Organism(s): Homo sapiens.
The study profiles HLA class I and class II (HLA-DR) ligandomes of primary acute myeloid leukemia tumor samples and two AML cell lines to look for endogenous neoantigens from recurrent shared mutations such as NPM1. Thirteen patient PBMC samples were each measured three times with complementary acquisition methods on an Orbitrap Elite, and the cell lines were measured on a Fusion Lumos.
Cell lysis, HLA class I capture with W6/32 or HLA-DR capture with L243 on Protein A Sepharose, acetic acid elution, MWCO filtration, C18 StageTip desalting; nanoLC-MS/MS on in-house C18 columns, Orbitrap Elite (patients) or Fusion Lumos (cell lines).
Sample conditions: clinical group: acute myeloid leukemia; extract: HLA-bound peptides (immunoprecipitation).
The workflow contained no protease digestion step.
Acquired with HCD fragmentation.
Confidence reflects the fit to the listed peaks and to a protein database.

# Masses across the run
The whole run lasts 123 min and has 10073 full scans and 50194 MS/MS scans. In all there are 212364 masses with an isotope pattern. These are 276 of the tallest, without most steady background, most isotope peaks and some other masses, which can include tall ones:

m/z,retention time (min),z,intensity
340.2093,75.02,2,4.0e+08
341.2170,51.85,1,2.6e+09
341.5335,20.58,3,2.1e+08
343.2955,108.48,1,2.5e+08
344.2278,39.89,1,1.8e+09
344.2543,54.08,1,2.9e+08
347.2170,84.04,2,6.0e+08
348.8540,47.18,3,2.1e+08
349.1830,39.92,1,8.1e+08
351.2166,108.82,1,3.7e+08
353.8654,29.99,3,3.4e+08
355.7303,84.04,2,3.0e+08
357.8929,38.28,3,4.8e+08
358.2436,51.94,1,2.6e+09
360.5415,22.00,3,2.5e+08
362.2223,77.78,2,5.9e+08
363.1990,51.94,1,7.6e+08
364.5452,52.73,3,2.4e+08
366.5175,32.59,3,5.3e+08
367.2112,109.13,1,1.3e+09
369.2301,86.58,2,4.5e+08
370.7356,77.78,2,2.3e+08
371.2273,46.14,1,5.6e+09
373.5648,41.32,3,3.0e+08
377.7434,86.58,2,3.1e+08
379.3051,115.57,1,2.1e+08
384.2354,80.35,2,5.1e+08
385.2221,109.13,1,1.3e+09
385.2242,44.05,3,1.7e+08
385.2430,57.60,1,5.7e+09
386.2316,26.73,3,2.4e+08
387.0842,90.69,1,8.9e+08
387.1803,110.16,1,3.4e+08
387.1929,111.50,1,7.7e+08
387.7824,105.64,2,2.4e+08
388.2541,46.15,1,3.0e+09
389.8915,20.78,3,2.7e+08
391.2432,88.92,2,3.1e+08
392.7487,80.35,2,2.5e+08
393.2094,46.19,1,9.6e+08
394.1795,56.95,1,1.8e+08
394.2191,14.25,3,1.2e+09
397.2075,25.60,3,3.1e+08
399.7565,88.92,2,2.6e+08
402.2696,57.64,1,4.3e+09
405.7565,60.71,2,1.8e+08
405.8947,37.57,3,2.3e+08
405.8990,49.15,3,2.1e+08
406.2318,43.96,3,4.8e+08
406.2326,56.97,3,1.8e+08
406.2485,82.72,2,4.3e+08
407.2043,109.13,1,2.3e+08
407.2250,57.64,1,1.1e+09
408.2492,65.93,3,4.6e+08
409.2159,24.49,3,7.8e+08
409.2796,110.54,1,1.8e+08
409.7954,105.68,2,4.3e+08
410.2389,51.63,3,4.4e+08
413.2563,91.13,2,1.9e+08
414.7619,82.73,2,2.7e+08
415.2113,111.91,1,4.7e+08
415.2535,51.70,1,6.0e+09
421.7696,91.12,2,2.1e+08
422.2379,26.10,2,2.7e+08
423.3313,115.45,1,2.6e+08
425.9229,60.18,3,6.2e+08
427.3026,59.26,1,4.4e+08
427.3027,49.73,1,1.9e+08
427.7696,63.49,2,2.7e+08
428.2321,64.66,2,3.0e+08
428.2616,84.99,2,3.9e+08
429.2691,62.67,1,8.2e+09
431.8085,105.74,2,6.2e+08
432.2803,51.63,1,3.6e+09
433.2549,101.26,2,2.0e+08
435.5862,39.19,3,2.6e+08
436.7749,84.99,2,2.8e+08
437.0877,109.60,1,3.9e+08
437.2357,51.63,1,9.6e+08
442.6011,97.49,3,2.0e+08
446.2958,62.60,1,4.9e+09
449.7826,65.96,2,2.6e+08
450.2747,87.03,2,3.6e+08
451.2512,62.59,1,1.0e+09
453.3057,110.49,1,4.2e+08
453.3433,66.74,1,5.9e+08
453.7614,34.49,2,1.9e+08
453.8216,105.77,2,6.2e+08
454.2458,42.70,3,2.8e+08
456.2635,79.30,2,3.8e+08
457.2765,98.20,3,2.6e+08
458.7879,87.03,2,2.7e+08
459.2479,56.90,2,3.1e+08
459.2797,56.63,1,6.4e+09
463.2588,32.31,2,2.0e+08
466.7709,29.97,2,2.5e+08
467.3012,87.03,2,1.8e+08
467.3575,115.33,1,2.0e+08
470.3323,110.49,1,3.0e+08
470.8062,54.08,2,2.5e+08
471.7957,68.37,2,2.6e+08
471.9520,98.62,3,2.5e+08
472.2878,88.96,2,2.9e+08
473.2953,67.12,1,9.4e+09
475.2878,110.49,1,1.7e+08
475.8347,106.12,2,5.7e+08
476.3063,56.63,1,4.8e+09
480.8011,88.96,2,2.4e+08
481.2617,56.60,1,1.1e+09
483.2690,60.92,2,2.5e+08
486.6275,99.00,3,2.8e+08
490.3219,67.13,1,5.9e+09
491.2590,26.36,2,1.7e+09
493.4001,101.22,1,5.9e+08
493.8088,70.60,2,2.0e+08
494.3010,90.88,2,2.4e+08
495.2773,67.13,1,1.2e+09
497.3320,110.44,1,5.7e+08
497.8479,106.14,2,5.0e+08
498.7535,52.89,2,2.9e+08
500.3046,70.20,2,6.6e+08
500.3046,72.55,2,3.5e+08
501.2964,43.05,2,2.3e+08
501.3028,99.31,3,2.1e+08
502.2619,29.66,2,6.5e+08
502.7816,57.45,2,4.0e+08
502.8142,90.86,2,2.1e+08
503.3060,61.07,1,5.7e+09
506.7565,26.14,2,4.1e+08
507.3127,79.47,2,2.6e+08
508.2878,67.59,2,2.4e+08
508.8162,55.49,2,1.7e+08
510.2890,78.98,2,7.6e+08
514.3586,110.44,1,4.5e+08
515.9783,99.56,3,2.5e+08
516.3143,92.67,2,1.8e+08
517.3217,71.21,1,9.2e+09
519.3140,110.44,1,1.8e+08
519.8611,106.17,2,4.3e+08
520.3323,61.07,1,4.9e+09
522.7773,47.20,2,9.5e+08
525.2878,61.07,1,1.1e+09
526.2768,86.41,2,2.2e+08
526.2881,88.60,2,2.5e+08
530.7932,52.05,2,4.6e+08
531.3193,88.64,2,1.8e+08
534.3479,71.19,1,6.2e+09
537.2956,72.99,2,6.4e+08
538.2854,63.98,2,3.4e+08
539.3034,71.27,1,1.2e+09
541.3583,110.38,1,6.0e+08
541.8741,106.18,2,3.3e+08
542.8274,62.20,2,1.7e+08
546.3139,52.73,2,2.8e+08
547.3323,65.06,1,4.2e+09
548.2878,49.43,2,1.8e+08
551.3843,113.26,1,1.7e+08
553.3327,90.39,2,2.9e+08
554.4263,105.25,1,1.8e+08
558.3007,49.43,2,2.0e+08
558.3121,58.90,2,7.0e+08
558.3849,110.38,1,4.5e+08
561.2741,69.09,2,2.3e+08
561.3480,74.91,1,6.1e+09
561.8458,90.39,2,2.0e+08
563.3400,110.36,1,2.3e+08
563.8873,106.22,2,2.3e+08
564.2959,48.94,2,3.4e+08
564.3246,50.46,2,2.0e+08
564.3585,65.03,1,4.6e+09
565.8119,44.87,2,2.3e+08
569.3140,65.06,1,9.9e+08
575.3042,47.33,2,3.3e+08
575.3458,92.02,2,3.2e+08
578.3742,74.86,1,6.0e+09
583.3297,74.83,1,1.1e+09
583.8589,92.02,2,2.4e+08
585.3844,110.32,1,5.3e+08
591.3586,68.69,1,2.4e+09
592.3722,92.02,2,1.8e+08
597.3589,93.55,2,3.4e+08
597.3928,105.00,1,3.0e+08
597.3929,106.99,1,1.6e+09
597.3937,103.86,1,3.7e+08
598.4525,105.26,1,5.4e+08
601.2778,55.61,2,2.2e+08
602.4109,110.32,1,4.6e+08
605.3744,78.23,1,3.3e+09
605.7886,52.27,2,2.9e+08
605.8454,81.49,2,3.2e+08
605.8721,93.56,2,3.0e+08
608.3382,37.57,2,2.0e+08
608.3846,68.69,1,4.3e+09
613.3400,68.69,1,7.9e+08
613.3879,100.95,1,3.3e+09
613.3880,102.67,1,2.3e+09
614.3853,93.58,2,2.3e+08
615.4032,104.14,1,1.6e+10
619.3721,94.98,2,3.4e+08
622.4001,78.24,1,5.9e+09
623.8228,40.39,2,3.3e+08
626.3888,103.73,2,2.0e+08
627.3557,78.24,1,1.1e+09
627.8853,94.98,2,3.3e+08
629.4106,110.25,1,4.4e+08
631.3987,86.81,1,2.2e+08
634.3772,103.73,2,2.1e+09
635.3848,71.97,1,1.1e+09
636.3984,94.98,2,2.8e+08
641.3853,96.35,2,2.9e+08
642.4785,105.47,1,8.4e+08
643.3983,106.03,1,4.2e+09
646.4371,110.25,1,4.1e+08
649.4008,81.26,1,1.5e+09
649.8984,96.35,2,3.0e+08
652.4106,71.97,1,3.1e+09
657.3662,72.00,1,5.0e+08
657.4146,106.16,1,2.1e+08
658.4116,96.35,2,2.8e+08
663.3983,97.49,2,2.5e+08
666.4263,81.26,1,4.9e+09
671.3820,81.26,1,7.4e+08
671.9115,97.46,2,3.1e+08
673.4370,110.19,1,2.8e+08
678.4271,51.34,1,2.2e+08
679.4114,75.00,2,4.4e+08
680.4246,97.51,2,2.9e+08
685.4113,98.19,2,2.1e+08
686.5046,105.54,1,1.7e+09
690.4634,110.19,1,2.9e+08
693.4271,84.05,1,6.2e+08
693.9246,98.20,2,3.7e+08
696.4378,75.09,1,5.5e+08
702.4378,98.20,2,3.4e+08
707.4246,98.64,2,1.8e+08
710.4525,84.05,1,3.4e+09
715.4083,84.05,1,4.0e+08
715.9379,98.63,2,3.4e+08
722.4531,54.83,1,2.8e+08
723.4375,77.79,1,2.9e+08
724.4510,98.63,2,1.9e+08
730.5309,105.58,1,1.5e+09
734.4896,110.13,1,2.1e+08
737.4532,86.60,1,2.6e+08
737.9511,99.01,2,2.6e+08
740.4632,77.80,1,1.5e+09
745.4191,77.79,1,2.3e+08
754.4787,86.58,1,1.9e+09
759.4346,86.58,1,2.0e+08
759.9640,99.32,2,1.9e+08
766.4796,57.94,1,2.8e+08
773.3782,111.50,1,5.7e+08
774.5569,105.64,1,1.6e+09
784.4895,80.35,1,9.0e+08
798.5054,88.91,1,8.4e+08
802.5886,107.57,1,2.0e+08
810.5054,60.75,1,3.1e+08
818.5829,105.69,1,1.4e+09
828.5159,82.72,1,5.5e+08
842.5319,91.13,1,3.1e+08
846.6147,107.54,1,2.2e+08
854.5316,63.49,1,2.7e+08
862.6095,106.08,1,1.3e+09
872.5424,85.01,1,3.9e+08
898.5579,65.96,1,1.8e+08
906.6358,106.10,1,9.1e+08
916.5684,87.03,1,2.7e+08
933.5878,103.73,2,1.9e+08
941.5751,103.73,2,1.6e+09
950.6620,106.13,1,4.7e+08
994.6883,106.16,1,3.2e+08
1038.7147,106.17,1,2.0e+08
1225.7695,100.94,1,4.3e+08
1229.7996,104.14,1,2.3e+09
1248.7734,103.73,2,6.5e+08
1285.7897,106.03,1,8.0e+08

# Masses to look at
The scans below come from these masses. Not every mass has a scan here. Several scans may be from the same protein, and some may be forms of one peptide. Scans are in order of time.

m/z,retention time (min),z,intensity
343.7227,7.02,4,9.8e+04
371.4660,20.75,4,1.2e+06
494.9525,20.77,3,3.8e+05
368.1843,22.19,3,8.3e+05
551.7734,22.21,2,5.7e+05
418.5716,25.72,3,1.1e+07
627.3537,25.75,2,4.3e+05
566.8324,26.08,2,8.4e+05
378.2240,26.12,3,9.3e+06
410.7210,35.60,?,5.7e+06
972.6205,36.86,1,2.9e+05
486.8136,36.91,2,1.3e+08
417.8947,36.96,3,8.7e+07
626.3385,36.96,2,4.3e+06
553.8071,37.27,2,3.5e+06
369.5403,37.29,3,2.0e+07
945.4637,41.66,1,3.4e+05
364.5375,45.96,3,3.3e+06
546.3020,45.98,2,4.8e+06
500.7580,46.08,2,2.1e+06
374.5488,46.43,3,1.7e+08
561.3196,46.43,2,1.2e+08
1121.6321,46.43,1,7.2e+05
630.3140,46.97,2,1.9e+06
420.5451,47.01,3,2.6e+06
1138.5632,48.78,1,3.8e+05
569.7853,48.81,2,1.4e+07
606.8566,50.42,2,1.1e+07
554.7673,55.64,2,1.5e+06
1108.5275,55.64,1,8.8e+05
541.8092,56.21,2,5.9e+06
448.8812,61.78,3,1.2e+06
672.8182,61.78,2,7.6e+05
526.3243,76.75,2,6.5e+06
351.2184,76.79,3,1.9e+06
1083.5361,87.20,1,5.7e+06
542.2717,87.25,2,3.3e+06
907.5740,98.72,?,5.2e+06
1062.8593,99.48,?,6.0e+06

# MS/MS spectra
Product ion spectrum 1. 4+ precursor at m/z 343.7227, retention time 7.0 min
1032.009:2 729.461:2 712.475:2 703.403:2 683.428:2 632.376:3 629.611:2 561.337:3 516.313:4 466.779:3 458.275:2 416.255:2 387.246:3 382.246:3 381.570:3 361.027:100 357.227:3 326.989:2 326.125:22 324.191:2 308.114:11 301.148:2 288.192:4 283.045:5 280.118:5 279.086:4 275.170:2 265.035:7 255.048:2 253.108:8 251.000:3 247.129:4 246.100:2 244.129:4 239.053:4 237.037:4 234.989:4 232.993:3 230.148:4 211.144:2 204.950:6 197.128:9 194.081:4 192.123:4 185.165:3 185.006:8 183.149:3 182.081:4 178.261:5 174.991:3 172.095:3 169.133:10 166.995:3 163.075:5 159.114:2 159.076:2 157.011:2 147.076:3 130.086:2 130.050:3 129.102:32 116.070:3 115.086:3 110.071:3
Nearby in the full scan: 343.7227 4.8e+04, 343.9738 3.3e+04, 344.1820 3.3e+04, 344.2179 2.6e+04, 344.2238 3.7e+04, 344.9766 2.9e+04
Fragment assignments: 516.313 y10++ | 147.076 y1 | 561.337 y5 | 466.779 y9++ | 130.050 y1-NH3 | 632.376 y6 | 185.165 a2 | 387.246 y11+++ | 703.403 y7 | 416.255 y8++ | 275.170 y2
Assignment: VLKVTKAAGTKKQ
ID confidence: probable

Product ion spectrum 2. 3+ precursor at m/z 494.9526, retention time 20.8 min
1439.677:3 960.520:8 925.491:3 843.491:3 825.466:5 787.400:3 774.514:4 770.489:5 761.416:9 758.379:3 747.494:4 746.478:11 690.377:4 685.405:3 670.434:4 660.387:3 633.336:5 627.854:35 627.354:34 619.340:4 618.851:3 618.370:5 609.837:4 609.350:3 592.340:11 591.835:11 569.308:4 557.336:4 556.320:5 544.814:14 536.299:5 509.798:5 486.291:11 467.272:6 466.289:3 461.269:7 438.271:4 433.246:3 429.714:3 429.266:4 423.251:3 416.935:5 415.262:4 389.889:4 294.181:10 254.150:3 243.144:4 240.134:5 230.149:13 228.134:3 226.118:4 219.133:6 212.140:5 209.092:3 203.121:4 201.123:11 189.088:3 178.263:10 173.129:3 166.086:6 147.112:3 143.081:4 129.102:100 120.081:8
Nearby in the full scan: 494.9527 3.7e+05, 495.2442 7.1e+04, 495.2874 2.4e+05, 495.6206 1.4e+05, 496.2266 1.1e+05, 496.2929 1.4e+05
Fragment assignments: 627.854 y11++ isotope | 627.354 y11++ | 230.149 b2 | 592.340 y10++ isotope | 591.835 y10++ | 294.181 y2 | 120.081 imm(F) | 461.269 y12+++ | 166.086 y1 | 212.140 b2-H2O | 556.320 y9++ | 825.466 y6 | 569.308 y4
Assignment: TKAAGTKKQFQKF
ID confidence: secure

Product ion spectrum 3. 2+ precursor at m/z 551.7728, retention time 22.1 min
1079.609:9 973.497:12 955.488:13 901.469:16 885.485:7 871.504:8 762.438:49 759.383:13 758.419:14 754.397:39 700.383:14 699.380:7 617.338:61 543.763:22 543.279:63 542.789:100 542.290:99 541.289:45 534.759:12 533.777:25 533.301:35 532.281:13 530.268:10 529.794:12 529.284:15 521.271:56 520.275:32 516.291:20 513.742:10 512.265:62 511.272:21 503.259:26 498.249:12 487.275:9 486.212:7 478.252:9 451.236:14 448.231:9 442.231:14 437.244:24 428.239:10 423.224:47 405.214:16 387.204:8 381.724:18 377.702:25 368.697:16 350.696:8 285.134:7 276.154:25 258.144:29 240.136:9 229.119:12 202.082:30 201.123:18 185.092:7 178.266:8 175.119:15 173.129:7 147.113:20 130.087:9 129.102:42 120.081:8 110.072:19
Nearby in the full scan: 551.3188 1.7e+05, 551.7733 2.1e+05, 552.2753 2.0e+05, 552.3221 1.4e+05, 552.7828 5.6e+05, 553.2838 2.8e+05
Fragment assignments: 617.338 y5 | 754.397 y6 | 202.082 b2 | 377.702 y6++ | 516.291 y4 | 110.072 imm(H) | 368.697 y6-H2O++ | 901.469 y7 | 175.119 y1 | 442.231 y7-H2O++ | 451.236 y7++ | 120.081 imm(F) | 486.212 b4
Assignment: SNFHTQVNR
ID confidence: secure

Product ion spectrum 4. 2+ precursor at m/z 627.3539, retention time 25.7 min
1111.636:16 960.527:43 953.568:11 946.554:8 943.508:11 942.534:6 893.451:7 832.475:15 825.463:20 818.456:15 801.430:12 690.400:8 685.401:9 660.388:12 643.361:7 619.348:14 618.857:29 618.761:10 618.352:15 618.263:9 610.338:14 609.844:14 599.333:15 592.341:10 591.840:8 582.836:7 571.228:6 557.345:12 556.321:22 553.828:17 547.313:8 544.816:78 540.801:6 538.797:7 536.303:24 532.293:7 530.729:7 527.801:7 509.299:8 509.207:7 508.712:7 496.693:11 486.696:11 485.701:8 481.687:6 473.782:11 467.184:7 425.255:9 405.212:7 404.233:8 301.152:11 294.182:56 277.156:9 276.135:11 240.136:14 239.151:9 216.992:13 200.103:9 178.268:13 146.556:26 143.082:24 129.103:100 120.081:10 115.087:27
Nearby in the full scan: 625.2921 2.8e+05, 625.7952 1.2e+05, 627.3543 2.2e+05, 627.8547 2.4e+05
Against scan 2, the neutral mass is about 229.14 Da lighter. Recurring here: scan 2's y2, y6, y9++ and y10++.
Fragment assignments: 544.816 b10++ | 294.182 y2 | 960.527 b9 | 115.087 a2 | 536.303 b10-NH3++ | 143.082 b2 | 556.321 y9++ | 825.463 y6 | 1111.636 y9 | 618.352 prec-H2O++ | 832.475 b8 | 557.345 b6 | 301.152 b4 | 953.568 y7 | 943.508 b9-NH3 | 276.135 int QF | 592.341 y10++ isotope | 120.081 imm(F) | 277.156 y2-NH3 | 685.401 b7 | 200.103 b3 | 404.233 y3-H2O | 591.840 y10++ | 547.313 y9-H2O++ | 405.212 y3-NH3 | 527.801 y8++ | 582.836 y10-H2O++ | 532.293 int KQFQ | 942.534 b9-H2O
Assignment: AAGTKKQFQKF
ID confidence: secure

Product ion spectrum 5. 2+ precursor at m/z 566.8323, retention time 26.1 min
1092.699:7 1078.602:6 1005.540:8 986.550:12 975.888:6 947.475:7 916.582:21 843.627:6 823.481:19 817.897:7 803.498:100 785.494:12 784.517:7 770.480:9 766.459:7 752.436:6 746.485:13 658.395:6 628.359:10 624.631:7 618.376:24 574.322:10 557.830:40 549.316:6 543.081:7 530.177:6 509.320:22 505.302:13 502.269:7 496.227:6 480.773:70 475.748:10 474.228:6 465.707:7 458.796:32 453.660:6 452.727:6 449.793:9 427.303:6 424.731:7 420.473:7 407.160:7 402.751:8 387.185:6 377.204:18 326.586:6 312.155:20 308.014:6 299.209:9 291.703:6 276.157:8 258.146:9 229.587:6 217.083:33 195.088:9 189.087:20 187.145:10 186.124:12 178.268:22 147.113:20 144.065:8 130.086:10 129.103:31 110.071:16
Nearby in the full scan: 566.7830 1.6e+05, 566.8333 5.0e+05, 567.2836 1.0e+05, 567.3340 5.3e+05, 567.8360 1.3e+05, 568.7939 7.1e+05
Fragment assignments: 803.498 y7 | 557.830 prec-H2O++ | 217.083 b2 | 458.796 y8++ | 129.103 y1-H2O | 618.376 y5 | 509.320 y9++ | 916.582 y8 | 189.087 a2 | 147.113 y1 | 312.155 b3-H2O | 377.204 y3 | 746.485 y6 | 505.302 y4 | 986.550 b9 | 785.494 y7-H2O | 186.124 int GK | 130.086 y1-NH3 | 628.359 b6 | 299.209 int IGK | 449.793 y8-H2O++ | 258.146 b5++ | 276.157 y2 | 427.303 int GKLK | 387.185 b4
Assignment: DTIGKLKTEK
ID confidence: secure

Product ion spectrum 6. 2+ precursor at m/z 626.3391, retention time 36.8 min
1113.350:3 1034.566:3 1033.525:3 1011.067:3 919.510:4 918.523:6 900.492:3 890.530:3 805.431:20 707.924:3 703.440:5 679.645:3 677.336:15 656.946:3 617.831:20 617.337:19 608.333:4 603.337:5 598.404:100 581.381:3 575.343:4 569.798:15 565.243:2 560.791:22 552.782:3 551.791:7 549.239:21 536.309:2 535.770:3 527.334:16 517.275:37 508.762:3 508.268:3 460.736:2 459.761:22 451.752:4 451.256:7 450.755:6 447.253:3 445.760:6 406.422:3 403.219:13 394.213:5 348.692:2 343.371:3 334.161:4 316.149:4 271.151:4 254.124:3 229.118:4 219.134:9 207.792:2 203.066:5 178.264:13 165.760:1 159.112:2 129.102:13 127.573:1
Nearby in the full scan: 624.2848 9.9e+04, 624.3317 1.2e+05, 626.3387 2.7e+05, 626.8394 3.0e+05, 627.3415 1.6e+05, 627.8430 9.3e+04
Fragment assignments: 517.275 b8++ | 459.761 b7++ | 560.791 b9++ | 549.239 b4 | 805.431 b6 | 617.831 prec-NH3++ | 617.337 prec-H2O++ | 677.336 b5 | 403.219 b6++ | 219.134 y2 | 551.791 b9-H2O++ | 451.256 b7-H2O++ isotope | 450.755 b7-H2O++ | 918.523 b7 | 703.440 y6 | 203.066 int DS | 394.213 b6-H2O++ | 334.161 y3 | 316.149 y3-H2O | 271.151 b2 | 229.118 int ID | 575.343 y5 | 254.124 b2-NH3 | 508.762 b8-NH3++ | 508.268 b8-H2O++
Assignment: NRYDKKIDSL
ID confidence: secure

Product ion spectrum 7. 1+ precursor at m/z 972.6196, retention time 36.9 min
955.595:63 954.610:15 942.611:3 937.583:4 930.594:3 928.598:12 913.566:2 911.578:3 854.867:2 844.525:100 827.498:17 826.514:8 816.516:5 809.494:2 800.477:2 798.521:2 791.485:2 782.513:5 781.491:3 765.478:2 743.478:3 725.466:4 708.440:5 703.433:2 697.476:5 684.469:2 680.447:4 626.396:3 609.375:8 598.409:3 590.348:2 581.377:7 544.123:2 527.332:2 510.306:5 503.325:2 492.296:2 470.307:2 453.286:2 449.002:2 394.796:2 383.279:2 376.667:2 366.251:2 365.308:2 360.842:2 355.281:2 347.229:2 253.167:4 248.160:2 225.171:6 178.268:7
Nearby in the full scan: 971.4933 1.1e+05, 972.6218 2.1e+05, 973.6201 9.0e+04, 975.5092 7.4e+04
Fragment assignments: 955.595 prec-NH3 | 954.610 prec-H2O | 826.514 b8 | 609.375 b6-NH3 | 708.440 b7-NH3 | 510.306 b5-NH3 | 697.476 a7 | 816.516 y8 | 725.466 b7 | 626.396 b6 | 503.325 y5 | 809.494 b8-NH3 | 798.521 a8 | 590.348 y6 | 347.229 y3 | 248.160 y2 | 703.433 y7 | 383.279 b3 | 527.332 b5 | 453.286 b4-NH3 | 470.307 b4 | 355.281 a3
Assignment: RILSGVVTK
ID confidence: secure

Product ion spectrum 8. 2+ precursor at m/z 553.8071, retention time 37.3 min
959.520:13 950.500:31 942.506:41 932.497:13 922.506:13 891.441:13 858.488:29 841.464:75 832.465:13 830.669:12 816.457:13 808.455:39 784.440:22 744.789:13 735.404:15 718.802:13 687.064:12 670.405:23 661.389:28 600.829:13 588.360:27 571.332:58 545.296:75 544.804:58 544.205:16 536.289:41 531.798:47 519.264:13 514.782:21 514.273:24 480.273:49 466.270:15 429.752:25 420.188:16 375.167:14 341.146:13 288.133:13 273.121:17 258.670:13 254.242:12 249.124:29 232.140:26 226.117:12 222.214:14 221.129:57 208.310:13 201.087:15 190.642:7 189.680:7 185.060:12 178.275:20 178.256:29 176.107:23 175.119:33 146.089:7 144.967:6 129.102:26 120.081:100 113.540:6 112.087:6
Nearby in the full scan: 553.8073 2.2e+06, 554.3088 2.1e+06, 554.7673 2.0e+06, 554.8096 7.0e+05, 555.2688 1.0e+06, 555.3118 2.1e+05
Fragment assignments: 120.081 imm(F) | 545.296 prec-NH3++ | 841.464 y8-NH3 | 544.804 prec-H2O++ | 571.332 y5-NH3 | 221.129 a2 | 480.273 y9++ | 942.506 y9-NH3 | 175.119 y1 | 858.488 y8 | 249.124 b2 | 588.360 y5 | 232.140 y2 | 429.752 y8++ | 670.405 y6-NH3 | 784.440 y7-NH3 | 273.121 int TGN | 420.188 b4 | 932.497 b9 | 288.133 b3-H2O | 519.264 b5 | 112.087 imm(R-NH3)
Assignment: FTGNVSIRGR
ID confidence: secure

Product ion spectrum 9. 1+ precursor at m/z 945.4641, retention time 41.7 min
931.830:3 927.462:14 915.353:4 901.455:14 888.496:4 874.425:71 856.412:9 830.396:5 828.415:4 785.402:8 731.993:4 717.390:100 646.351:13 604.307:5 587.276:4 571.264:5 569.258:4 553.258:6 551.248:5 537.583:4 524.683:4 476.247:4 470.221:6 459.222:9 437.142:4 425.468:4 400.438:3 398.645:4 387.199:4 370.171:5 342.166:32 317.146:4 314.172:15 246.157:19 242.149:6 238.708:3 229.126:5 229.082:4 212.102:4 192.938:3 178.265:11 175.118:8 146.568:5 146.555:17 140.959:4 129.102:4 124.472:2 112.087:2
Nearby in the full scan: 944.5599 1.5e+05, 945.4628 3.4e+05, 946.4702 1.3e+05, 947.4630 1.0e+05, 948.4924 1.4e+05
Fragment assignments: 717.390 y6 | 342.166 b3 | 246.157 y2 | 314.172 a3 | 927.462 prec-H2O | 459.222 y4-NH3 | 856.412 b7 | 242.149 int IQ | 470.221 b4 | 553.258 b5-H2O | 604.307 y5 | 571.264 b5 | 387.199 int TER | 587.276 y5-NH3 | 476.247 y4 | 229.082 b2 | 112.087 imm(R-NH3)
Assignment: [+42.0106]-ADIQTERA
ID confidence: secure

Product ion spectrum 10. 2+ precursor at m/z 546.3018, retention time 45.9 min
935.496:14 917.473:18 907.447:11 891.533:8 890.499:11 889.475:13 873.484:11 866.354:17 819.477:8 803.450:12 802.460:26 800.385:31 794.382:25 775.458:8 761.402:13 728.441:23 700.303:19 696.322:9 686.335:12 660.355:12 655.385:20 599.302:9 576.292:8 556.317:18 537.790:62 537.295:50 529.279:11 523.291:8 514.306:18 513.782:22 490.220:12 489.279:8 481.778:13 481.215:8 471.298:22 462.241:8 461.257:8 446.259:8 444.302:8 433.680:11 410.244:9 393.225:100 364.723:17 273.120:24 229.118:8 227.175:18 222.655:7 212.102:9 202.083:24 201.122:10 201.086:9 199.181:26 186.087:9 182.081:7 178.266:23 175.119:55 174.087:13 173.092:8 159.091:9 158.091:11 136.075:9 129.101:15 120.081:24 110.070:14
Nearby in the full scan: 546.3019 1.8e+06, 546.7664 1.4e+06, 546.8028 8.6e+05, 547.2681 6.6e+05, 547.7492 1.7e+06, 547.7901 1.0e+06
Fragment assignments: 537.790 prec-NH3++ | 175.119 y1 | 537.295 prec-H2O++ | 802.460 y6-NH3 | 273.120 b3 | 120.081 imm(F) | 202.083 b2 | 655.385 y5-NH3 | 917.473 b8 | 556.317 y4-NH3 | 174.087 a2 | 873.484 y7-NH3 | 158.091 y1-NH3 | 410.244 y6++ | 489.279 y8++ | 444.302 y3 | 819.477 y6
Assignment: NSAFVERLR
ID confidence: probable

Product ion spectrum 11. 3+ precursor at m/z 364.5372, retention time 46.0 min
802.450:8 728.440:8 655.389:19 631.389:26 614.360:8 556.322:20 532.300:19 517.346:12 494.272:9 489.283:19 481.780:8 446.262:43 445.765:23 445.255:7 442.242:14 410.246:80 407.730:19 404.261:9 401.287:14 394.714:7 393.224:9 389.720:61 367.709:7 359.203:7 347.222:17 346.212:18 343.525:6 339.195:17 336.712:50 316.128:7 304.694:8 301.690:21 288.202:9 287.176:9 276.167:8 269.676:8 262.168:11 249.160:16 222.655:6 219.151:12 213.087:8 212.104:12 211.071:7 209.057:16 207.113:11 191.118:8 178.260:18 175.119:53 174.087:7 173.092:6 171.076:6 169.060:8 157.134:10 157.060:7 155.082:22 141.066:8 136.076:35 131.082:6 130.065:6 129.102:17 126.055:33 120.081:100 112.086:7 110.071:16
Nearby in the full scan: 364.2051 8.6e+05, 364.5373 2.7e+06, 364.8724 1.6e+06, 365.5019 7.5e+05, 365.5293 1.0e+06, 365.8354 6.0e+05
Same neutral mass as scan 10, at another charge and at about the same time. Shared peaks include scan 10's y1, y6++ and y8++.
Fragment assignments: 120.081 imm(F) | 410.246 y6++ | 175.119 y1 | 336.712 y5++ | 445.765 y7++ | 556.322 y4-NH3 | 655.389 y5-NH3 | 489.283 y8++ | 288.202 y2 | 287.176 y4++ | 802.450 y6-NH3 | 112.086 imm(R-NH3) | 174.087 a2 | 222.655 y3++
Assignment: NSAFVERLR
ID confidence: secure

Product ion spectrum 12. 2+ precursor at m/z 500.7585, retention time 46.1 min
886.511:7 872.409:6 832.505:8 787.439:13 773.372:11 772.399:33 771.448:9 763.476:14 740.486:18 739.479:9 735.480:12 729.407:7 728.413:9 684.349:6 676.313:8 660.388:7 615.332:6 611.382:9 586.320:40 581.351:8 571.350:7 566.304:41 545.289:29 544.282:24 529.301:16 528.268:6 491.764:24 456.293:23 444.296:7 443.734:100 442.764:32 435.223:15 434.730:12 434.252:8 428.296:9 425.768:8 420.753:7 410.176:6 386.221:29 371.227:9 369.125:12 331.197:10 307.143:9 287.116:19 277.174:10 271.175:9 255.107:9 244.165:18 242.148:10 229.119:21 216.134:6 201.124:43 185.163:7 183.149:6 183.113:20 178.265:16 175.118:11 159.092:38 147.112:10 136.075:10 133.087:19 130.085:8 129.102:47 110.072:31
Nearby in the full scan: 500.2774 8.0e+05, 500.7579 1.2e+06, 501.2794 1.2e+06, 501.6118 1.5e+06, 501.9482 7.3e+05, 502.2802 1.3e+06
Fragment assignments: 129.102 y1-H2O | 201.124 a2 | 586.320 y6 | 159.092 imm(W) | 772.399 y7 | 229.119 b2 | 244.165 y2 | 529.301 y5 | 331.197 y3 | 147.112 y1 | 130.085 y1-NH3
Assignment: EVWGPTSPK
ID confidence: probable

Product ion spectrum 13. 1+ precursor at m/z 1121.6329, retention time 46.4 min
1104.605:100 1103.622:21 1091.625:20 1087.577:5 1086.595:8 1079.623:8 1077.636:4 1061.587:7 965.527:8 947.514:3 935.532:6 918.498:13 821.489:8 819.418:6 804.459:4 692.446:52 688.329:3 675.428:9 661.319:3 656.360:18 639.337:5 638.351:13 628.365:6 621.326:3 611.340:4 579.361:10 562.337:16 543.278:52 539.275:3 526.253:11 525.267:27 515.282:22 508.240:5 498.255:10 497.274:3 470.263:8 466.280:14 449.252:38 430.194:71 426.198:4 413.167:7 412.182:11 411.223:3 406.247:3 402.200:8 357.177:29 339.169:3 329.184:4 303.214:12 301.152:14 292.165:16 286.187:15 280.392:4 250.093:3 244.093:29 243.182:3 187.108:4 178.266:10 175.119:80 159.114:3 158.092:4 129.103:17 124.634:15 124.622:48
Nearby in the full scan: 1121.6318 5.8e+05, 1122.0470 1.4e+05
Fragment assignments: 1104.605 prec-NH3 | 175.119 y1 | 430.194 b4 | 692.446 y5 | 543.278 b5 | 357.177 int NEL | 244.093 int NE | 525.267 b5-H2O | 515.282 a5 | 1103.622 prec-H2O | 656.360 b6 | 292.165 int YK | 562.337 y4-NH3 | 301.152 b3 | 466.280 y3 | 638.351 b6-H2O | 918.498 y7-NH3 | 303.214 y2 | 412.182 b4-H2O | 526.253 b5-NH3 | 579.361 y4 | 402.200 a4 | 821.489 y6 | 470.263 int NELI | 413.167 b4-NH3 | 819.418 b7 | 628.365 a6 | 935.532 y7 | 639.337 b6-NH3 | 187.108 b2 | 804.459 y6-NH3 | 159.114 a2 | 339.169 int NEL-H2O | 947.514 b8
Assignment: SVNELIYKR
ID confidence: secure

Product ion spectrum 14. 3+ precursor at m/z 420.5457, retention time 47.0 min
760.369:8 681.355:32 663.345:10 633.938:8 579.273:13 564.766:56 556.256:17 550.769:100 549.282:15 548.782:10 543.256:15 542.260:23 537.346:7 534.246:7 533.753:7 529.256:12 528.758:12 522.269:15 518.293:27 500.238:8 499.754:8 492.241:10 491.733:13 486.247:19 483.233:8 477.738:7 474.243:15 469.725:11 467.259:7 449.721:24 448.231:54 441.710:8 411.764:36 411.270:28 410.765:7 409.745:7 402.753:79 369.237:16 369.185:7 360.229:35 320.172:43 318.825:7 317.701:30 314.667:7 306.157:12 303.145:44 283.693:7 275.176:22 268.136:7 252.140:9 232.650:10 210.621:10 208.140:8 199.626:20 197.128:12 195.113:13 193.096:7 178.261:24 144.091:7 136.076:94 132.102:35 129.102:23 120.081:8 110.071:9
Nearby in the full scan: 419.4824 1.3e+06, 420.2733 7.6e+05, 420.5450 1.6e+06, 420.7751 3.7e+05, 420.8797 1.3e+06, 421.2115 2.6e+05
Fragment assignments: 136.076 imm(Y) | 564.766 b8++ | 448.231 b3 | 303.145 b2-NH3 | 320.172 b2 | 132.102 y1 | 681.355 y5 | 518.293 y4 | 449.721 b6++ | 556.256 b8-NH3++ | 579.273 b4 | 491.733 b7-NH3++ | 663.345 y5-H2O | 548.782 y8++
Assignment: YRQMYRTEI
ID confidence: secure

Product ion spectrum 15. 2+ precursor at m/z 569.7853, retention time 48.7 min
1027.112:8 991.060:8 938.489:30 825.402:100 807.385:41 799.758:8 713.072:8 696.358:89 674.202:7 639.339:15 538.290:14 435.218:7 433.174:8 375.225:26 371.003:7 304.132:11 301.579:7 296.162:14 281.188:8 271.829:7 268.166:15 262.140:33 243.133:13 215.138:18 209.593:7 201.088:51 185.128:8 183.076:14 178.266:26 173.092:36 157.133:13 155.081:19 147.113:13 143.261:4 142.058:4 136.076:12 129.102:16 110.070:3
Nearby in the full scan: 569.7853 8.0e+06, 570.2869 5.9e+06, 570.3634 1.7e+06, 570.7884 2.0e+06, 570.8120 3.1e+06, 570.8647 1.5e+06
Fragment assignments: 825.402 y7 | 696.358 y6 | 201.088 b2 | 807.385 y7-H2O | 173.092 a2 | 262.140 y2 | 938.489 y8 | 375.225 y3 | 215.138 int IE-CO | 129.102 y1-H2O | 639.339 y5 | 183.076 b2-H2O | 538.290 y4 | 296.162 b3-H2O | 243.133 int IE | 157.133 int AI-CO | 147.113 y1 | 136.076 imm(Y) | 185.128 int AI
Assignment: EAIEGTYIDK
ID confidence: secure

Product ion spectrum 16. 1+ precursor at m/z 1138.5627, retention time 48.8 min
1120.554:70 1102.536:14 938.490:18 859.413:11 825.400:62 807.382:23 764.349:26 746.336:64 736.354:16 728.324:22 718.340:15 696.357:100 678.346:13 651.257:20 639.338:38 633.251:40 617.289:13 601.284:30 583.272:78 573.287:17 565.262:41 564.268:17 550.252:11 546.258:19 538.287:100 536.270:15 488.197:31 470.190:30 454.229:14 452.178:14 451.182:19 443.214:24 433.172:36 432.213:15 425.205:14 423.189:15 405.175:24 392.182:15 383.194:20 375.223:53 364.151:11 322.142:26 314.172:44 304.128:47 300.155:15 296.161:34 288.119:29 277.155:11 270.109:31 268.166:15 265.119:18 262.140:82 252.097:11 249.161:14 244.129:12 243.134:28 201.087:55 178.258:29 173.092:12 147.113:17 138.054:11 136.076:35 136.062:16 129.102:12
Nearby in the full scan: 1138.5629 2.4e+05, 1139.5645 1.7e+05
Same neutral mass as scan 15, at another charge and at about the same time. Shared peaks include scan 15's y1, y2, y3, y4, y5, y6, y7 and y8.
Fragment assignments: 538.287 y4 | 696.357 y6 | 262.140 y2 | 583.272 b6-H2O | 1120.554 prec-H2O | 746.336 b7-H2O | 825.400 y7 | 201.087 b2 | 375.223 y3 | 304.128 int GTY-H2O | 314.172 b3 | 639.338 y5 | 136.076 imm(Y) | 270.109 int EGT-H2O | 601.284 b6 | 288.119 int EGT | 243.134 int IE | 764.349 b7 | 322.142 int GTY | 443.214 b4 | 807.382 y7-H2O | 451.182 int EGTY | 938.490 y8 | 265.119 int TY | 573.287 a6 | 147.113 y1 | 736.354 a7 | 300.155 int IEG | 392.182 int YID | 249.161 int YI-CO | 678.346 y6-H2O | 173.092 a2 | 244.129 y2-H2O | 129.102 y1-H2O | 277.155 int YI | 859.413 b8-H2O
Assignment: EAIEGTYIDK
ID confidence: secure

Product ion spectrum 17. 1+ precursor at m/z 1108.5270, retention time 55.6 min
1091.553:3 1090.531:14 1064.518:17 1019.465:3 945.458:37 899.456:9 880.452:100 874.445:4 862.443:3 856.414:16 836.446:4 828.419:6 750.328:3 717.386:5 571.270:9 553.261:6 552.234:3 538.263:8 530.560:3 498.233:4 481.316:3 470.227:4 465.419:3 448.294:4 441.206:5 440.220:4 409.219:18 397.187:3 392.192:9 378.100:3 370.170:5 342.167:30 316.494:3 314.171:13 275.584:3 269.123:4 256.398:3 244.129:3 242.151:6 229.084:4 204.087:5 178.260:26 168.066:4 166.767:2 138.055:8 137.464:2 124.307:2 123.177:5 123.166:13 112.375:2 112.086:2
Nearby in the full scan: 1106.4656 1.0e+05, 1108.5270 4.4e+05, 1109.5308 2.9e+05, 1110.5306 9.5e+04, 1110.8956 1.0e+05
Relative to scan 9, this peptide measures about 163.06 Da heavier. The peaks in common include scan 9's b2, b3, b4, b5 and b7. Shifted by that mass: scan 9's y2 to 409.219 (y3 here), y6 to 880.452 (y7 here).
Fragment assignments: 880.452 y7 | 342.167 b3 | 409.219 y3 | 856.414 b7 | 1090.531 prec-H2O | 314.171 a3 | 571.270 b5 | 538.263 y4 | 242.151 int IQ | 553.261 b5-H2O | 828.419 a7 | 229.084 b2 | 470.227 b4 | 862.443 y7-H2O | 112.086 imm(R-NH3)
Assignment: [+42.0106]-ADIQTERAY
ID confidence: secure

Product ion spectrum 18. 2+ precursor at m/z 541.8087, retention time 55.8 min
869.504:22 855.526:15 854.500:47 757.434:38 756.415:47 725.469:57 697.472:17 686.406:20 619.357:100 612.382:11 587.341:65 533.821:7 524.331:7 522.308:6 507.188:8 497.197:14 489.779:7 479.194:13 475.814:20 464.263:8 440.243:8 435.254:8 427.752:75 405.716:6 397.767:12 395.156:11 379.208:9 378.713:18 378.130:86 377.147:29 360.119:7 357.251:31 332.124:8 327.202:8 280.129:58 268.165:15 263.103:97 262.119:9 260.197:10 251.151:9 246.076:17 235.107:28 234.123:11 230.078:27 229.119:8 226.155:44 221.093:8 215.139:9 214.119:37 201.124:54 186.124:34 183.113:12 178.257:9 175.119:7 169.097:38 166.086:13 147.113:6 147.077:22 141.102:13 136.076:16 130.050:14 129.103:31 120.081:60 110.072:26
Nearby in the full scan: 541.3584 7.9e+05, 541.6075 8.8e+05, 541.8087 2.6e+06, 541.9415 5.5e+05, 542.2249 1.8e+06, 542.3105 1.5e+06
Fragment assignments: 427.752 y8++ | 587.341 y5 | 201.124 a2 | 854.500 y8 | 129.103 y1-H2O | 686.406 y6 | 268.165 int VPA | 260.197 y2 | 229.119 b2 | 147.113 y1
Assignment: EVPAVPETLK
ID confidence: probable

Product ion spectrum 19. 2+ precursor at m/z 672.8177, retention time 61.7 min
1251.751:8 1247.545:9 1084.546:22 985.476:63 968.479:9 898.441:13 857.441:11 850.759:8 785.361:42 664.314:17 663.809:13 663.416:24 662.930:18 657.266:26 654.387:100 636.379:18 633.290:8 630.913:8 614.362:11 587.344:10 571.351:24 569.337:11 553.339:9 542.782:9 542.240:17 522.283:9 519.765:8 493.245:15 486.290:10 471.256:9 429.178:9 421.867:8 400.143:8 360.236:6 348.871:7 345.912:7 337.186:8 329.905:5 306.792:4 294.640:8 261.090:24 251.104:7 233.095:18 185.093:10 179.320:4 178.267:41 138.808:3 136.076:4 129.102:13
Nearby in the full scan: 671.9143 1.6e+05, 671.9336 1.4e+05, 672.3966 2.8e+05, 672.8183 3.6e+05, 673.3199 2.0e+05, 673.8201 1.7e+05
Fragment assignments: 985.476 y8 | 785.361 y6 | 657.266 y5 | 261.090 b2 | 1084.546 y9 | 233.095 a2 | 542.240 y4 | 664.314 prec-H2O++ isotope | 493.245 y8++ | 898.441 y7 | 663.809 prec-H2O++ | 542.782 y9++ | 429.178 b4-H2O | 136.076 imm(Y)
Assignment: EMVSLKDYCTR
ID confidence: secure

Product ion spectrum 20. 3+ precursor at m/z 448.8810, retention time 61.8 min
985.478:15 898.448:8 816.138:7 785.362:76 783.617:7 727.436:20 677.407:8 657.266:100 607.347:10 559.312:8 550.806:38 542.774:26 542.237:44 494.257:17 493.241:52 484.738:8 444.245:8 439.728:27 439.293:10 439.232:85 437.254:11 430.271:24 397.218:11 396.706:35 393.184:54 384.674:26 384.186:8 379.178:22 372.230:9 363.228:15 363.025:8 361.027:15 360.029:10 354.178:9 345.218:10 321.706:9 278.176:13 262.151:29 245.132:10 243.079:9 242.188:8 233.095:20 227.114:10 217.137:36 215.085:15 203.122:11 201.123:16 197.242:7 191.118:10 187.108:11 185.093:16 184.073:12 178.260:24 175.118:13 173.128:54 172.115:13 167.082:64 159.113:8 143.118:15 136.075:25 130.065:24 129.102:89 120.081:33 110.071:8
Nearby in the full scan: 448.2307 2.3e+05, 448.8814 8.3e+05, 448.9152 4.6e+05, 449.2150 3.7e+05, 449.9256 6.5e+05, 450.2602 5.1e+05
The same neutral mass as scan 19, at another charge and at about the same time. Shared peaks include scan 19's y4, y5, y6, y7, y8, y8++ and y9++.
Fragment assignments: 657.266 y5 | 785.362 y6 | 393.184 y6++ | 493.241 y8++ | 542.237 y4 | 542.774 y9++ | 384.674 y6-NH3++ | 136.075 imm(Y) | 379.178 y3 | 233.095 a2 | 985.478 y8 | 175.118 y1 | 243.079 b2-H2O | 484.738 y8-NH3++ | 898.448 y7 | 444.245 int SLKD | 384.186 y6-H2O++
Assignment: EMVSLKDYCTR
ID confidence: secure

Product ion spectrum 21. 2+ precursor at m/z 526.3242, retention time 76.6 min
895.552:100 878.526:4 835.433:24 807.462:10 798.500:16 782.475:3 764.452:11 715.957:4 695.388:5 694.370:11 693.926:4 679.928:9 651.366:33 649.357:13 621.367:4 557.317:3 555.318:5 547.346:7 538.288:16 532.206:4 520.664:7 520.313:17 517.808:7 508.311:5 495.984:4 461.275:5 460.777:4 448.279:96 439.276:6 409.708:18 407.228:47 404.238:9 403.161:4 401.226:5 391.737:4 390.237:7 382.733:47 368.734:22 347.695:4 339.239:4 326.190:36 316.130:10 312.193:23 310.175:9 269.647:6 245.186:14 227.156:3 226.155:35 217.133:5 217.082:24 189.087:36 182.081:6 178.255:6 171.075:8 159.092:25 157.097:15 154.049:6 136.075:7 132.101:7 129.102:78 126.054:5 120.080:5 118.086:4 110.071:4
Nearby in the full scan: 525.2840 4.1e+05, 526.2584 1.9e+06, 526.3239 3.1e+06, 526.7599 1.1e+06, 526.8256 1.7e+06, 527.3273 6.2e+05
Fragment assignments: 895.552 y7 | 448.279 y7++ | 129.102 a2 | 226.155 a3 | 798.500 y6 | 538.288 int PFRH | 157.097 b2 | 245.186 y2 | 807.462 b7 | 404.238 b7++ | 132.101 y1 | 517.808 prec-NH3++ | 120.080 imm(F) | 347.695 b6++ | 110.071 imm(H) | 878.526 y7-NH3 | 460.777 b8++ | 557.317 b5
Assignment: GVPFRHLLL
ID confidence: secure
Likely also present: SEWELPKY, charge 2, m/z 526.26; its peaks: 182.081 y1 | 217.082 b2 | 310.175 y2 | 403.161 b3 | 407.228 y3 | 520.313 y4 | 532.206 b4 | 649.357 y5 | 835.433 y6

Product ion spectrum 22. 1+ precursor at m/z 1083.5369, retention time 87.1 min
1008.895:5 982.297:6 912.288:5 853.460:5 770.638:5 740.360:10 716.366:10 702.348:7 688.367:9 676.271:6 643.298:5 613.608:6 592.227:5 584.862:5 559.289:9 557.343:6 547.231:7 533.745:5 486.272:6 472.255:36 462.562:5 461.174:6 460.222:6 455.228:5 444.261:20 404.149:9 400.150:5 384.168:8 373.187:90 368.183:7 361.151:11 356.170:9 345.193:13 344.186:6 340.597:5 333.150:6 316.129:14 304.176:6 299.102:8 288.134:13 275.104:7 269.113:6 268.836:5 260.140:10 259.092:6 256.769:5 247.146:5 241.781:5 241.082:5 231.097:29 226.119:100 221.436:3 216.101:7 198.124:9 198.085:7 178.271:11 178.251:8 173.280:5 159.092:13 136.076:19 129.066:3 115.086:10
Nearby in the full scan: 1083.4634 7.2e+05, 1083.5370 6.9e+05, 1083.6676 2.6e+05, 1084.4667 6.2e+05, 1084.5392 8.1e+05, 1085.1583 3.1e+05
Fragment assignments: 231.097 b2 | 136.076 imm(Y) | 716.366 b6 | 740.360 y6 | 688.367 a6 | 368.183 y3 | 269.113 y2 | 344.186 b3 | 853.460 y7 | 643.298 y5
Assignment: TELPQFVSY
ID confidence: probable

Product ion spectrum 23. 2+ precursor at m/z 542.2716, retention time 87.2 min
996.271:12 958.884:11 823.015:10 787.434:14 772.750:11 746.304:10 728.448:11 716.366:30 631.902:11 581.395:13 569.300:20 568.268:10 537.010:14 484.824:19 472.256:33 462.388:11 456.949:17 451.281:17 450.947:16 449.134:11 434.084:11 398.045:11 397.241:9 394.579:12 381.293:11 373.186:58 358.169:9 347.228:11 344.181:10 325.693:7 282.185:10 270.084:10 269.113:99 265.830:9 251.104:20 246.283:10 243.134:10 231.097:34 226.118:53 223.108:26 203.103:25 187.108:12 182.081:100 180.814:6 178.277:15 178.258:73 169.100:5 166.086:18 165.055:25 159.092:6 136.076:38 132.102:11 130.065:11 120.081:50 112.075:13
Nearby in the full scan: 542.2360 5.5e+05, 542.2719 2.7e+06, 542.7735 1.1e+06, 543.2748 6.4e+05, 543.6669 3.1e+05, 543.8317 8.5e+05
The same neutral mass as scan 22, at another charge and at about the same time. The peaks in common include that scan's b2, b3, b6 and y2.
Fragment assignments: 182.081 y1 | 269.113 y2 | 373.186 int PQF | 120.081 imm(F) | 136.076 imm(Y) | 231.097 b2 | 472.256 int PQFV | 716.366 b6 | 203.103 a2 | 251.104 y2-H2O | 569.300 b5 | 344.181 b3
Assignment: TELPQFVSY
ID confidence: secure

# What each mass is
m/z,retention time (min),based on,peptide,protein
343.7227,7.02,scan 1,VLKVTKAAGTKKQ,RPS11
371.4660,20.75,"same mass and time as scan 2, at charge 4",TKAAGTKKQFQKF,RPS11
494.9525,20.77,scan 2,TKAAGTKKQFQKF,RPS11
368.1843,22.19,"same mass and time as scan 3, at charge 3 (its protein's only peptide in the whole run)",SNFHTQVNR,RSBN1 (rests on one peptide)
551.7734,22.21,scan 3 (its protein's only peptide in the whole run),SNFHTQVNR,RSBN1 (rests on one peptide)
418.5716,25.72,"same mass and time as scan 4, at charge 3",AAGTKKQFQKF,RPS11
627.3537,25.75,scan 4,AAGTKKQFQKF,RPS11
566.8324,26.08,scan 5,DTIGKLKTEK,ODF2
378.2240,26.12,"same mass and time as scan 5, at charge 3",DTIGKLKTEK,ODF2
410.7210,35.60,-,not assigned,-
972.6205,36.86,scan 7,RILSGVVTK,RPS11
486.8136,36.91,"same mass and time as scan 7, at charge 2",RILSGVVTK,RPS11
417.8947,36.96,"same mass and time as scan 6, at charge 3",NRYDKKIDSL,ODF2
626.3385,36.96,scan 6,NRYDKKIDSL,ODF2
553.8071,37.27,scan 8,FTGNVSIRGR,RPS11
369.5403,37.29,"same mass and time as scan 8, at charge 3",FTGNVSIRGR,RPS11
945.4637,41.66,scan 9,[+42.0106]-ADIQTERA,RPS11
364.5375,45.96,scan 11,NSAFVERLR,HSP90AA1
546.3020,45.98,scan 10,NSAFVERLR,HSP90AA1
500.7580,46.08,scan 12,EVWGPTSPK,CD4
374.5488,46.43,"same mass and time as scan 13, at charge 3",SVNELIYKR,RPL7
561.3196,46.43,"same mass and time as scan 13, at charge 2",SVNELIYKR,RPL7
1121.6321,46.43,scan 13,SVNELIYKR,RPL7
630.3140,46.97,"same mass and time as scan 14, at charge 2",YRQMYRTEI,RPL7
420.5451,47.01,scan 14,YRQMYRTEI,RPL7
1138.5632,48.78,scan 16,EAIEGTYIDK,RPS11
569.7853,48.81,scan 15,EAIEGTYIDK,RPS11
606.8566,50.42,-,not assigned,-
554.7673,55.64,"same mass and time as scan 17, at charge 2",[+42.0106]-ADIQTERAY,RPS11
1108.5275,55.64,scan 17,[+42.0106]-ADIQTERAY,RPS11
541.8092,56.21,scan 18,EVPAVPETLK,RPL7
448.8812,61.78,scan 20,EMVSLKDYCTR,HSP90AA1
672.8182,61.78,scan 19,EMVSLKDYCTR,HSP90AA1
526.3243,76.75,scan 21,GVPFRHLLL,CD4
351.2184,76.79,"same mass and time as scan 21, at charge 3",GVPFRHLLL,CD4
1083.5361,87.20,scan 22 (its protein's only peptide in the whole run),TELPQFVSY,TTLL12 (rests on one peptide)
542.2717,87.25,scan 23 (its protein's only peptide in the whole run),TELPQFVSY,TTLL12 (rests on one peptide)
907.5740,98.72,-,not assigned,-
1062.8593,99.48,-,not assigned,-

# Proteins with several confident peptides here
- Scans 1, 2, 4, 7, 8, 9, 15, 16 and 17: 8 peptides of Small ribosomal subunit protein uS17 (RPS11, P62280). These scans cover residues 2-10, 49-58, 62-79 and 142-158 of its 158 residues.
- Scans 5 and 6: 2 peptides of Outer dense fiber protein 2 (ODF2, Q5BJF6). These scans cover residues 121-130 and 230-239 of its 829 residues.
- Scans 10, 11, 19 and 20: 2 peptides of Heat shock protein HSP 90-alpha (HSP90AA1, P07900). These scans cover residues 473-483 and 504-512 of its 732 residues.
- Scans 12 and 21: 2 peptides of T-cell surface glycoprotein CD4 (CD4, P01730). These scans cover residues 4-12 and 329-337 of its 458 residues.
- Scans 13, 14 and 18: 3 peptides of Large ribosomal subunit protein uL30 (RPL7, P18124). These scans cover residues 10-19, 61-69 and 149-157 of its 248 residues.